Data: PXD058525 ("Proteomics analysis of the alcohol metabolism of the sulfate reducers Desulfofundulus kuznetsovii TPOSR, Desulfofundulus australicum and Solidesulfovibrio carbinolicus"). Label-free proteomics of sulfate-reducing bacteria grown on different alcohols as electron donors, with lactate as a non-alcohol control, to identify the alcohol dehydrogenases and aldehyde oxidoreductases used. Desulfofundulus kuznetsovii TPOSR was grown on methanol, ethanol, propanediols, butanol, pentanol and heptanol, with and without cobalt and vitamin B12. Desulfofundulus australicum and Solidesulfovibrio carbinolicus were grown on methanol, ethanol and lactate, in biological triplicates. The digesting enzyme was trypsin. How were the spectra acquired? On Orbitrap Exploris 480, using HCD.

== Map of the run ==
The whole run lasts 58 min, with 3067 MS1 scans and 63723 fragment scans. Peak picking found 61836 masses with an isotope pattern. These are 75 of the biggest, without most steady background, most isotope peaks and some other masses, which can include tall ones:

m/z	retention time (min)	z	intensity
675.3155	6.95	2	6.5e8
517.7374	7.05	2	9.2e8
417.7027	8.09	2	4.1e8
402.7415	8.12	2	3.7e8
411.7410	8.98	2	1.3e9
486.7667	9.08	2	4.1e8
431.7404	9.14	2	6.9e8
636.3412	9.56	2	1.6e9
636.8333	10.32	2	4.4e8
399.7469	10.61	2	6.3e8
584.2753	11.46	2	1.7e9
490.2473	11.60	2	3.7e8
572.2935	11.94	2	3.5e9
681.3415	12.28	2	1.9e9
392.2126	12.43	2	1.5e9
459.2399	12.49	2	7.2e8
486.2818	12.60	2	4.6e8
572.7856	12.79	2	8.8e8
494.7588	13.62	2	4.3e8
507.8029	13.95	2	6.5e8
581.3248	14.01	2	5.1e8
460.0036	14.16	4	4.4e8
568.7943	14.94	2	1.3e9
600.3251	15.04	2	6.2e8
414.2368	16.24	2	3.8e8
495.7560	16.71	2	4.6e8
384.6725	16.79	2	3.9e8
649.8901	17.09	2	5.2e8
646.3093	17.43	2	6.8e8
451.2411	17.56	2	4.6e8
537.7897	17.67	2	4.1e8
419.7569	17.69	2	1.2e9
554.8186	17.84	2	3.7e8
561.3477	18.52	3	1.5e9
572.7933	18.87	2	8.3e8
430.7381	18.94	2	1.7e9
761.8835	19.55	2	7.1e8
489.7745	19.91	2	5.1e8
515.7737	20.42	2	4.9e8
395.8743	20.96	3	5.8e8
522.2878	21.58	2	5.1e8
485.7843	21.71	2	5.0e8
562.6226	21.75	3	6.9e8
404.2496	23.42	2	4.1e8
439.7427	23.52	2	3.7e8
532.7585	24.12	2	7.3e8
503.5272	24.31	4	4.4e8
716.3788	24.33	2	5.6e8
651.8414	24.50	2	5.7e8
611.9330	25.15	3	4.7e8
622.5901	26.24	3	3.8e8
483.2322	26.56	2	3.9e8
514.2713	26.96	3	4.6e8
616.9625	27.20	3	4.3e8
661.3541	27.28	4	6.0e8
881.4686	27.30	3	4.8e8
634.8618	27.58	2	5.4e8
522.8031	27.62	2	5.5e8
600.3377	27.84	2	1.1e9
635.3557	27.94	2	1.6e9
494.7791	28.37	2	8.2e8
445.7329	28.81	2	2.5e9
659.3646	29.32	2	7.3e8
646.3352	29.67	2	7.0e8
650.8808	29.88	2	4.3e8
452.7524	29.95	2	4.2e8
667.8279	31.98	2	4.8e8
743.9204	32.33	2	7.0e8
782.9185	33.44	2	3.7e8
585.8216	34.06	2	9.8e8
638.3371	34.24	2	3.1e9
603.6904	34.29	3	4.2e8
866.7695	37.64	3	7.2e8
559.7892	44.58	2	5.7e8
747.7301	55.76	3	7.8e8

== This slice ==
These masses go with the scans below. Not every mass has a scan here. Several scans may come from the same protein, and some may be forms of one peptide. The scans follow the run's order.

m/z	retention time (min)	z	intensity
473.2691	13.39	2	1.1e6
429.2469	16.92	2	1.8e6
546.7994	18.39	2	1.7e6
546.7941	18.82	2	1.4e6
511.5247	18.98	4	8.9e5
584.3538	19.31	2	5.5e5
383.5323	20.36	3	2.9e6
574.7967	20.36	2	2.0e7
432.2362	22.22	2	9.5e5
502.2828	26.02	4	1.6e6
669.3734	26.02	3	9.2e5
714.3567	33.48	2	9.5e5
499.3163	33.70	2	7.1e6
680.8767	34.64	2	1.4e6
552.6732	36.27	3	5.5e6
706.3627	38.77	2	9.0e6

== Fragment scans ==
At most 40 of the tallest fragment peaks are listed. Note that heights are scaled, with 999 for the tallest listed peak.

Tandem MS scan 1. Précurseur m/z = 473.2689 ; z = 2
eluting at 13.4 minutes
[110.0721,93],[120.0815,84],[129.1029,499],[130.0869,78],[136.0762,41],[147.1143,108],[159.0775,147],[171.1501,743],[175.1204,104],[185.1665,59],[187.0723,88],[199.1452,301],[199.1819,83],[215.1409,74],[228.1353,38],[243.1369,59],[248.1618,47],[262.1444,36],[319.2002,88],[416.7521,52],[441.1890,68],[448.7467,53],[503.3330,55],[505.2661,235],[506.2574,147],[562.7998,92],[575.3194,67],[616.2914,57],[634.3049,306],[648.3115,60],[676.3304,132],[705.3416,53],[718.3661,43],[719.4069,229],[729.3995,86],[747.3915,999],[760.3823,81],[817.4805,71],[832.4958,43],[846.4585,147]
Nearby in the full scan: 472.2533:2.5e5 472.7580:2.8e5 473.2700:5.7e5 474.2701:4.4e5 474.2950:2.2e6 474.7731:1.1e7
Likeliest peptide: VVLEGEATK
Assignment confidence: 99%
Protein: Cytoplasmic protein (C3Y92_08015, A0A4P6I0E6, Solidesulfovibrio carbinolicus)
Matched peaks:
y_1+ +K	147.1143
y_2+ +T	248.1618
y_3+ +A	319.2002
y_5+ +GE	505.2661
y_6+ +E	634.3049
y_7+ +L	747.3915
y_8+ +V	846.4585
b_2+ +VV	199.1452
y_1-H2O+	129.1029
y_1-NH3+	130.0869
y_6-H2O+	616.2914
a_2+	171.1501
int(EG-CO)	159.0775
int(EG)	187.0723
int(LE-CO)	215.1409
int(LE)	243.1369

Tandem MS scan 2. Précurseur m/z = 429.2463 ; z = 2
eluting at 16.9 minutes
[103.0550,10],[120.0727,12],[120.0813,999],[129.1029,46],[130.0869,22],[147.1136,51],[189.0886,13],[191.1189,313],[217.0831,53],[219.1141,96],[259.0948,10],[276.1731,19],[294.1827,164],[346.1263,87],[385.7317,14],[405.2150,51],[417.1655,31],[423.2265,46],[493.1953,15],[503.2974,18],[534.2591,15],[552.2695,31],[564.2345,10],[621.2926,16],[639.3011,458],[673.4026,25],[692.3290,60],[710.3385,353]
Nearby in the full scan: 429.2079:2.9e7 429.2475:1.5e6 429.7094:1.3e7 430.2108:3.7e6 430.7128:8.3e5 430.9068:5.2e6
Likeliest peptide: SPGLTGGLR
Assignment confidence: 60%
Protein: Thioester oxidase (C3Y92_08010, A0A4P6HPS5, Solidesulfovibrio carbinolicus), if the peptide is right
Matched peaks:
y_5+	503.2974
y_7+ +GL	673.4026
y_8++ +P	385.7317
b_7-H2O+	552.2695

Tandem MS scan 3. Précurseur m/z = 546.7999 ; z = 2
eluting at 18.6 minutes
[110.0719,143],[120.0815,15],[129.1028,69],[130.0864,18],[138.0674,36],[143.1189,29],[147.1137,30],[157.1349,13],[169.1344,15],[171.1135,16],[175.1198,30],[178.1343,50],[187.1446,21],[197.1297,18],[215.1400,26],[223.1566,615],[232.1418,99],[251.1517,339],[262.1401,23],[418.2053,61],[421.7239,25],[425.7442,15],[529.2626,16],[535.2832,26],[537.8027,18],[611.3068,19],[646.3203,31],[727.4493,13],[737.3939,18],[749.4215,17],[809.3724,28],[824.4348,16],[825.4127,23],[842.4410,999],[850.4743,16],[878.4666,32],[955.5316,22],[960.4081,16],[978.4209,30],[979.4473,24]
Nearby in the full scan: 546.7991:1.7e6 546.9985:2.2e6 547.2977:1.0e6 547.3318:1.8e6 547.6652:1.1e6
Likeliest peptide: HIPVLDADGR
Assignment confidence: 99%
Protein: CBS domain-containing protein (C3Y92_00650, A0A4P6HH76, Solidesulfovibrio carbinolicus)
Matched peaks:
y_1+ +R	175.1198
y_2+ +G	232.1418
y_4+ +AD	418.2053
y_6+ +LD	646.3203
y_8+ +PV	842.4410
y_8++	421.7239
y_9+ +I	955.5316
b_2+ +HI	251.1517
y_8-H2O+	824.4348
y_8-NH3+	825.4127
a_2+	223.1566
int(PV-CO)	169.1344
int(PV)	197.1297
int(PVLDAD)	611.3068
immonium H	110.0719

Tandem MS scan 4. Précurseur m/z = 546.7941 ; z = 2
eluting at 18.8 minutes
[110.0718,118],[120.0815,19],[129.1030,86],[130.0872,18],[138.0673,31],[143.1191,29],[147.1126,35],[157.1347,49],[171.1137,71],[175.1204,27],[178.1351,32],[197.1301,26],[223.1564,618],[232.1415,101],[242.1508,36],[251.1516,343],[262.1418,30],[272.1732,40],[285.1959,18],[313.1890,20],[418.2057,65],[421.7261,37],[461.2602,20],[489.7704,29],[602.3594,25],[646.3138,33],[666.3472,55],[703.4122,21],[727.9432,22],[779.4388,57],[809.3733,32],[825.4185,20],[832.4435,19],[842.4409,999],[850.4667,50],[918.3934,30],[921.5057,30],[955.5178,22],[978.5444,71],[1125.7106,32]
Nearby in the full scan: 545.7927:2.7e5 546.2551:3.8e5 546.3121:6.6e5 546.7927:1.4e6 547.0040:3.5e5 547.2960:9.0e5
The same precursor as scan 3 and at about the same time. Recurring here: scan 3's b_2+, y_1+, y_2+, y_4+, y_6+, y_8+, y_8++ and y_9+.
Likeliest peptide: HIPVLDADGR
Assignment confidence: 99%
Protein: CBS domain-containing protein (C3Y92_00650, A0A4P6HH76, Solidesulfovibrio carbinolicus)
Matched peaks:
y_1+ +R	175.1204
y_2+ +G	232.1415
y_4+ +AD	418.2057
y_6+ +LD	646.3138
y_8+ +PV	842.4409
y_8++	421.7261
y_9+ +I	955.5178
b_2+ +HI	251.1516
y_8-NH3+	825.4185
a_2+	223.1564
int(PV)	197.1301
immonium H	110.0718

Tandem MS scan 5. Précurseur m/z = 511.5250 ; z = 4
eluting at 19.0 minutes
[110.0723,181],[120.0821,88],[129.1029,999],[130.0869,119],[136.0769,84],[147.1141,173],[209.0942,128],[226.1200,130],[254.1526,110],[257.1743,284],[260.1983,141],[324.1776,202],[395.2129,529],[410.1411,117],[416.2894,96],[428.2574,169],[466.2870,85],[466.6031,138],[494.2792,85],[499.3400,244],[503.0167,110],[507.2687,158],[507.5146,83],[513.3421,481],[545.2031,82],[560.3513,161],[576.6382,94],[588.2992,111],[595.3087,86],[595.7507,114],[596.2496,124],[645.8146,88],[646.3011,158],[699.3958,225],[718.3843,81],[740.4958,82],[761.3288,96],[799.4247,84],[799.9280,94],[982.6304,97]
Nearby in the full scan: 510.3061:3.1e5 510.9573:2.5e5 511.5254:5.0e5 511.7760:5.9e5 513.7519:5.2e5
Likeliest peptide: unknown

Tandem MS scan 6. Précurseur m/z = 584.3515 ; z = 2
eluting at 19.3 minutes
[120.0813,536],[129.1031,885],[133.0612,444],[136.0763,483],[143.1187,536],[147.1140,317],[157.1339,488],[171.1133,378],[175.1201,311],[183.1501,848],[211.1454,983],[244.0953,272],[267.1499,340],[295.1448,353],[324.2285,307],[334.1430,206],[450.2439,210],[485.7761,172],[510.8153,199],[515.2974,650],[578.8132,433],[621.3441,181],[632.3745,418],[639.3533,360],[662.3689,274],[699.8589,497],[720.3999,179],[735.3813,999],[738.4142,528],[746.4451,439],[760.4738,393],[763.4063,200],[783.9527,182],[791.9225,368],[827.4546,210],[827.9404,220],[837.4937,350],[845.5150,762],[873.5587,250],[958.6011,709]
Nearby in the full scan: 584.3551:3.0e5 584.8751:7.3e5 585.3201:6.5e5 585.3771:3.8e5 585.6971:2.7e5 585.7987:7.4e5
Likeliest peptide: FFLKDTIRK
Assignment confidence: 99%
Protein: Thioester oxidase (C3Y92_08010, A0A4P6HPS5, Solidesulfovibrio carbinolicus)
Matched peaks:
y_1+ +K	147.1140
y_5+	632.3745
y_6+ +K	760.4738
y_7+ +L	873.5587
y_8++ +F	510.8153
b_2+ +FF	295.1448
y_1-H2O+	129.1031
b_6-NH3+	735.3813
a_2+	267.1499
immonium F	120.0813

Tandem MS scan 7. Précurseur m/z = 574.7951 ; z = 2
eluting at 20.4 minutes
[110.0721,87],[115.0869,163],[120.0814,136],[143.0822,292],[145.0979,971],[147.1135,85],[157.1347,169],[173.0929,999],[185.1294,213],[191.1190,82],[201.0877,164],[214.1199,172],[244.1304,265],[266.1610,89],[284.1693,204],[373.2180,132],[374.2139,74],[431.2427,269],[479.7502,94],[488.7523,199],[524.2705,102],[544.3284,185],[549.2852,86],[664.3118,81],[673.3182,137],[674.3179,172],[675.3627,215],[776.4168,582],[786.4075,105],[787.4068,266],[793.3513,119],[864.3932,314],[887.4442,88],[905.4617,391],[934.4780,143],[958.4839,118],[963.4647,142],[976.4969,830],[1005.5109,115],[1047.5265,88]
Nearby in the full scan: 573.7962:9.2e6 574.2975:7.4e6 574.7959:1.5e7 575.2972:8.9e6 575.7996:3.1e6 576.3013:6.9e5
Likeliest peptide: TAAETMIFHK
Assignment confidence: 99%
Protein: CBS domain-containing protein (C3Y92_00650, A0A4P6HH76, Solidesulfovibrio carbinolicus)
Matched peaks:
y_1+ +K	147.1135
y_3+ +FH	431.2427
y_4+ +I	544.3284
y_5+ +M	675.3627
y_6+ +T	776.4168
y_7+ +E	905.4617
y_8+ +A	976.4969
y_8++	488.7523
y_9+ +A	1047.5265
y_9++	524.2705
b_2+ +TA	173.0929
b_3+ +A	244.1304
y_2-H2O+	266.1610
y_7-H2O+	887.4442
y_8-H2O+	958.4839
y_8-H2O++	479.7502
a_2+	145.0979
int(AA-CO)	115.0869
int(AA)	143.0822
int(AE)	201.0877
immonium H	110.0721
immonium F	120.0814

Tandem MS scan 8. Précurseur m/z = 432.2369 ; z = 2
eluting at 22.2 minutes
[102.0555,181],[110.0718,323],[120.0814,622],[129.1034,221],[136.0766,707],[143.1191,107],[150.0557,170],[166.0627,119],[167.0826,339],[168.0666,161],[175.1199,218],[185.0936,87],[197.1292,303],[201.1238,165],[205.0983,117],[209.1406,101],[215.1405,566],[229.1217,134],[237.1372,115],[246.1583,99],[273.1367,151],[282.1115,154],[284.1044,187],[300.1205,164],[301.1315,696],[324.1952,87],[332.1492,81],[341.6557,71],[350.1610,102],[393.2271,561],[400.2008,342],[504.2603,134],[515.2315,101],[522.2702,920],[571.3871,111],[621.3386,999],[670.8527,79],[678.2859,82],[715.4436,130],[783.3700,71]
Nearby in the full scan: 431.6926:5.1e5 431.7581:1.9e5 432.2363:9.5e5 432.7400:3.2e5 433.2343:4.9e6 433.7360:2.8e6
Likeliest peptide: EIVEFAR
Assignment confidence: 99%
Protein: Metal-binding protein (C3Y92_17845, A0A4P6HU49, Solidesulfovibrio carbinolicus)
Matched peaks:
y_1+ +R	175.1199
y_2+ +A	246.1583
y_3+ +F	393.2271
y_4+ +E	522.2702
y_5+ +V	621.3386
y_4-H2O+	504.2603
b_3-H2O+	324.1952
a_1+	102.0555
a_2+	215.1405
int(VE-CO)	201.1238
int(VE)	229.1217
immonium F	120.0814

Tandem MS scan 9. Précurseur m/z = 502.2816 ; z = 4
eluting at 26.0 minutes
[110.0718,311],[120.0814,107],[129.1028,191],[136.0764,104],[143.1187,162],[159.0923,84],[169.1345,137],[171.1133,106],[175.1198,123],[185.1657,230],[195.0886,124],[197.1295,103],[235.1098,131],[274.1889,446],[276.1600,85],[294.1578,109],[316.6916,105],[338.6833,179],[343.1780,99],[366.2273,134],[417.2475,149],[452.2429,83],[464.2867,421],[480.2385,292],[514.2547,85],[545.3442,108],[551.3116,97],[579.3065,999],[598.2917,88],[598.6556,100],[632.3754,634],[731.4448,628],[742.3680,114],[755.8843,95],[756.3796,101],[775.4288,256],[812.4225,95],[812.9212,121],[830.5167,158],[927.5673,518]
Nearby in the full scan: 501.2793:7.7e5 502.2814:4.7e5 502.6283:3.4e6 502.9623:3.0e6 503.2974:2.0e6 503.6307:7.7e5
Likeliest peptide: LVAVLSKAEHPMHGLFEK
Assignment confidence: 60%
Protein: Cytoplasmic protein (C3Y92_08015, A0A4P6I0E6, Solidesulfovibrio carbinolicus), if the peptide is right
Matched peaks:
y_2+ +EK	276.1600
y_13++	755.8843
y_14++ +L	812.4225
y_16+++ +AV	598.6556
y_1-H2O+	129.1028
a_2+	185.1657
immonium H	110.0718
immonium F	120.0814
y_13++ isotope	756.3796
y_14++ isotope	812.9212

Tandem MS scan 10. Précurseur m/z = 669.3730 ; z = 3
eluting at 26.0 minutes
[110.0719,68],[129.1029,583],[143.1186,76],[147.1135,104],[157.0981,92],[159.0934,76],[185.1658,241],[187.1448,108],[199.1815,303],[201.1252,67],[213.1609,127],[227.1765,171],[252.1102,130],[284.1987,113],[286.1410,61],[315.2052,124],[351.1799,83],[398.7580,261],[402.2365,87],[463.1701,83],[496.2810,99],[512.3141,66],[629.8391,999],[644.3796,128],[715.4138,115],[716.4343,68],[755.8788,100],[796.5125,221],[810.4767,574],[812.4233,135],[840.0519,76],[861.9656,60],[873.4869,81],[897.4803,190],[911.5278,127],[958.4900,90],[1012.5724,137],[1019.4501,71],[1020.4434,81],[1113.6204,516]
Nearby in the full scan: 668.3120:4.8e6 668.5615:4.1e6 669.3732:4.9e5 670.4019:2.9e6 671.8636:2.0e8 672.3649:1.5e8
Likeliest peptide: LVAVLSKAEHPMHGLFEK
Assignment confidence: 90%
Protein: Cytoplasmic protein (C3Y92_08015, A0A4P6I0E6, Solidesulfovibrio carbinolicus)
Matched peaks:
y_1+ +K	147.1135
y_8+	958.4900
y_13++	755.8788
y_14++ +L	812.4233
y_15++ +V	861.9656
y_16++ +A	897.4803
b_2+ +LV	213.1609
b_3+ +A	284.1987
y_1-H2O+	129.1029
a_2+	185.1658
immonium H	110.0719

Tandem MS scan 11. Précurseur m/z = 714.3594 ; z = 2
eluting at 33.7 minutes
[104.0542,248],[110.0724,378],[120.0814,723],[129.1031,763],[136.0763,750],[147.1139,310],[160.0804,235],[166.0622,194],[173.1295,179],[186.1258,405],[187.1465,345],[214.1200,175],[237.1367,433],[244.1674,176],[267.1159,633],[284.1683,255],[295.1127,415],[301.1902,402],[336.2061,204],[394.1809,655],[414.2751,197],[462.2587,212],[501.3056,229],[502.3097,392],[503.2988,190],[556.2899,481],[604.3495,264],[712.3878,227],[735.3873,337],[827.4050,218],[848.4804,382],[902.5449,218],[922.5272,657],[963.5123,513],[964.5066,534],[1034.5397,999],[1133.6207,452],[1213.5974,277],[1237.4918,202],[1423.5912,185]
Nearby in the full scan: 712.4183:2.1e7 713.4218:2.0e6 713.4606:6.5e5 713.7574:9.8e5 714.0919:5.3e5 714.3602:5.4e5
Likeliest peptide: M(+15.99)FVADLMTSQLR
Assignment confidence: 99%
Protein: CBS domain-containing protein (C3Y92_00650, A0A4P6HH76, Solidesulfovibrio carbinolicus)
Matched peaks:
y_4+	503.2988
y_5+ +T	604.3495
y_6+ +M	735.3873
y_7+ +L	848.4804
y_8+ +D	963.5123
y_9+ +A	1034.5397
y_10+ +V	1133.6207
b_2+ +M(+15.99)F	295.1127
b_3+ +V	394.1809
a_2+	267.1159
immonium M	104.0542
immonium F	120.0814

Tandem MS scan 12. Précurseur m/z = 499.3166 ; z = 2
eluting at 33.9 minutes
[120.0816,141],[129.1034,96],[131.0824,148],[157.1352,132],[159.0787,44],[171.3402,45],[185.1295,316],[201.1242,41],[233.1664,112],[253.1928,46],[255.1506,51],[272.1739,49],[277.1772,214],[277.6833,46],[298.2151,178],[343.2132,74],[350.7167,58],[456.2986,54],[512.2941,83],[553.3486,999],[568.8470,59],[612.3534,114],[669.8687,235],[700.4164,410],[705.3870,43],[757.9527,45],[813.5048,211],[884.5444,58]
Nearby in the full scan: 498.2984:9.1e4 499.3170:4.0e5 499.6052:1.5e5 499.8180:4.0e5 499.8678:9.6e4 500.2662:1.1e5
Likeliest peptide: LAIFPIAPR
Assignment confidence: 99%
Protein: CBS domain-containing protein (C3Y92_00650, A0A4P6HH76, Solidesulfovibrio carbinolicus)
Matched peaks:
y_2+ +PR	272.1739
y_3+ +A	343.2132
y_4+ +I	456.2986
y_5+ +P	553.3486
y_5++	277.1772
y_6+ +F	700.4164
y_6++	350.7167
y_7+ +I	813.5048
y_8+ +A	884.5444
b_2+ +LA	185.1295
b_3+ +I	298.2151
y_2-NH3+	255.1506
a_2+	157.1352
immonium F	120.0816

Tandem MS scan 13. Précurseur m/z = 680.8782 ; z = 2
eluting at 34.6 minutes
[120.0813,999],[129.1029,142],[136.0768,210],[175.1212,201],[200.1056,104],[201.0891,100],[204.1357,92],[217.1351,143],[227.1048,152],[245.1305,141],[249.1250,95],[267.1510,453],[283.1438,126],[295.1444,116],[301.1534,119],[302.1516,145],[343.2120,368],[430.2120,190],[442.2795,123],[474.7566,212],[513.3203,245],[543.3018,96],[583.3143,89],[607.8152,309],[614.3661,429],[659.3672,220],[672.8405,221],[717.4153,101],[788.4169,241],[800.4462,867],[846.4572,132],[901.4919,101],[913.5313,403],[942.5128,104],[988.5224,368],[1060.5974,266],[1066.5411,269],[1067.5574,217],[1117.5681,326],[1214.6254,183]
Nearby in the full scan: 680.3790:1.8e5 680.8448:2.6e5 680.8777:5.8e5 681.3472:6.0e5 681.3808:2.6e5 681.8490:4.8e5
Likeliest peptide: GAATFIWTAVPAR
Assignment confidence: 99%
Protein: Thioester oxidase (C3Y92_08010, A0A4P6HPS5, Solidesulfovibrio carbinolicus)
Matched peaks:
y_1+ +R	175.1212
y_3+ +PA	343.2120
y_4+ +V	442.2795
y_5+ +A	513.3203
y_6+ +T	614.3661
y_7+ +W	800.4462
y_8+ +I	913.5313
y_9+ +F	1060.5974
b_3+ +GAA	200.1056
b_4+ +T	301.1534
b_4-H2O+	283.1438
b_5-H2O+	430.2120
b_6-H2O+	543.3018
int(TF)	249.1250
immonium F	120.0813
Probably co-isolated: FPESLEQAVWR [z=2] - b_2+ 245.1305, y_5+ 659.3672, y_7+ 901.4919, y_8+ 988.5224, y_9+ 1117.5681, y_10+ 1214.6254

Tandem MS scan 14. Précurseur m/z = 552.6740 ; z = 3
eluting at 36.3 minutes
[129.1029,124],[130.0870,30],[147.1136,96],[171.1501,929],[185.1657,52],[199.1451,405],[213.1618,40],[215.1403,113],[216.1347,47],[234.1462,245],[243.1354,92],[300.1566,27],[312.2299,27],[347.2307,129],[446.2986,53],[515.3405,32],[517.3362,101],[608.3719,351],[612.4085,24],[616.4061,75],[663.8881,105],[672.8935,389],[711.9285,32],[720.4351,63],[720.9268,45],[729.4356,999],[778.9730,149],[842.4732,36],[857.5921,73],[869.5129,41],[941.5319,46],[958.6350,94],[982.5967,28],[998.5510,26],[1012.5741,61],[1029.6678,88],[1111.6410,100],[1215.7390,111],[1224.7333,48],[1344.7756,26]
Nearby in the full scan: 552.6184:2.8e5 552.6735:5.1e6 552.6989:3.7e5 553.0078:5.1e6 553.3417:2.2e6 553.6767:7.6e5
Compared with scan 1, the neutral mass is about 710.48 Da heavier. The peaks in common include that scan's b_2+ and y_1+. Moved by the same mass: scan 1's y_2+ to 958.6350 (y_9+ here), y_3+ to 1029.6678 (y_10+ here), y_5+ to 1215.7390 (y_12+ here), y_6+ to 1344.7756 (y_13+ here).
Likeliest peptide: VVLEGEATKLVAVLSK
Assignment confidence: 99%
Protein: Cytoplasmic protein (C3Y92_08015, A0A4P6I0E6, Solidesulfovibrio carbinolicus)
Matched peaks:
y_1+ +K	147.1136
y_2+ +S	234.1462
y_3+ +L	347.2307
y_4+ +V	446.2986
y_5+ +A	517.3362
y_6+ +V	616.4061
y_8+ +KL	857.5921
y_9+ +T	958.6350
y_10+ +A	1029.6678
y_10++	515.3405
y_12+ +GE	1215.7390
y_12++	608.3719
y_13+ +E	1344.7756
y_13++	672.8935
y_14++ +L	729.4356
y_15++ +V	778.9730
b_2+ +VV	199.1451
b_3+ +L	312.2299
b_14++	711.9285
y_1-H2O+	129.1029
y_1-NH3+	130.0870
y_2-H2O+	216.1347
y_4-NH3++	215.1403
y_13-H2O++	663.8881
y_14-H2O++	720.4351
y_14-NH3++	720.9268
a_2+	171.1501
int(VL-CO)	185.1657
int(VL)	213.1618
int(LE)	243.1354
int(LEG)	300.1566

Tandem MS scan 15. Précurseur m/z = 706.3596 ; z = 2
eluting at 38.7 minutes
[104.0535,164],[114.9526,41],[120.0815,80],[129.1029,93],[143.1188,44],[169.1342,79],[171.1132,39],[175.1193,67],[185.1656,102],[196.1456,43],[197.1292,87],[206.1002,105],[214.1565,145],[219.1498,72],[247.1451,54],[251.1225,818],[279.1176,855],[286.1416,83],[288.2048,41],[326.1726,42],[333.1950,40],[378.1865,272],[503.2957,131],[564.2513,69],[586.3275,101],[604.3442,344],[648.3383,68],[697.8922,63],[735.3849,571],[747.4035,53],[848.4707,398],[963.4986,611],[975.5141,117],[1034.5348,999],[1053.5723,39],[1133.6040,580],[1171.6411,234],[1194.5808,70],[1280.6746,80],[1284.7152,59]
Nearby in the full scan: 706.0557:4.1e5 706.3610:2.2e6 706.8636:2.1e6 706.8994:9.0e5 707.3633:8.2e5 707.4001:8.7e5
Relative to scan 11, this peptide measures about 16.00 Da lighter. The peaks in common include scan 11's y_4+, y_5+, y_6+, y_7+, y_8+, y_9+ and y_10+. Moved by the same mass: scan 11's b_2+ to 279.1176, b_3+ to 378.1865.
Likeliest peptide: MFVADLMTSQLR
Assignment confidence: 99%
Protein: CBS domain-containing protein (C3Y92_00650, A0A4P6HH76, Solidesulfovibrio carbinolicus)
Matched peaks:
y_1+ +R	175.1193
y_2+ +L	288.2048
y_4+ +SQ	503.2957
y_5+ +T	604.3442
y_6+ +M	735.3849
y_7+ +L	848.4707
y_8+ +D	963.4986
y_9+ +A	1034.5348
y_10+ +V	1133.6040
y_11+ +F	1280.6746
b_2+ +MF	279.1176
b_3+ +V	378.1865
b_5+ +AD	564.2513
y_5-H2O+	586.3275
a_2+	251.1225
int(VA-CO)	143.1188
int(VA)	171.1132
int(FV-CO)	219.1498
int(FV)	247.1451
int(VAD)	286.1416
immonium M	104.0535
immonium F	120.0815
Probably co-isolated: QLPVEVVSLDWK [z=2] - y_2+ 333.1950, y_5+ 648.3383, y_6+ 747.4035, y_8+ 975.5141, y_10+ 1171.6411

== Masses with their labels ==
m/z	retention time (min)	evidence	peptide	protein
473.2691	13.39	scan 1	VVLEGEATK	Cytoplasmic protein (A0A4P6I0E6)
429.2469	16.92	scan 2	SPGLTGGLR (uncertain)	Thioester oxidase (A0A4P6HPS5), if the peptide is right
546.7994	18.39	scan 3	HIPVLDADGR	CBS domain-containing protein (A0A4P6HH76)
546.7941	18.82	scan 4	HIPVLDADGR	CBS domain-containing protein (A0A4P6HH76)
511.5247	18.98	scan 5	not assigned	-
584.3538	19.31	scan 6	FFLKDTIRK	Thioester oxidase (A0A4P6HPS5)
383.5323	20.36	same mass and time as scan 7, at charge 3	TAAETMIFHK	CBS domain-containing protein (A0A4P6HH76)
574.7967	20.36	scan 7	TAAETMIFHK	CBS domain-containing protein (A0A4P6HH76)
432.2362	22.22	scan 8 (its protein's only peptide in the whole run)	EIVEFAR	Metal-binding protein (A0A4P6HU49) (rests on one peptide)
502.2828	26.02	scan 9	LVAVLSKAEHPMHGLFEK (uncertain)	Cytoplasmic protein (A0A4P6I0E6), if the peptide is right
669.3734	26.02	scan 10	LVAVLSKAEHPMHGLFEK	Cytoplasmic protein (A0A4P6I0E6)
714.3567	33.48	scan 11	M(+15.99)FVADLMTSQLR	CBS domain-containing protein (A0A4P6HH76)
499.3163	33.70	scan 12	LAIFPIAPR	CBS domain-containing protein (A0A4P6HH76)
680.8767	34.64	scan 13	GAATFIWTAVPAR	Thioester oxidase (A0A4P6HPS5)
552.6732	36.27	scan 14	VVLEGEATKLVAVLSK	Cytoplasmic protein (A0A4P6I0E6)
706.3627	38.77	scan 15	MFVADLMTSQLR	CBS domain-containing protein (A0A4P6HH76)

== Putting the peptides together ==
- Scans 1, 10 and 14: 3 peptides of Cytoplasmic protein (C3Y92_08015, A0A4P6I0E6, Solidesulfovibrio carbinolicus). These scans cover residues 36-62 of its 116 residues. Scan 9 may belong here too.
- Scans 3, 4, 7, 11, 12 and 15: 4 peptides of CBS domain-containing protein (C3Y92_00650, A0A4P6HH76, Solidesulfovibrio carbinolicus). These scans cover residues 1-12, 34-43, 85-94 and 118-126 of its 129 residues.
- Scans 6 and 13: 2 peptides of Thioester oxidase (C3Y92_08010, A0A4P6HPS5, Solidesulfovibrio carbinolicus). These scans cover residues 7-15 and 167-179 of its 247 residues. Scan 2 may belong here too.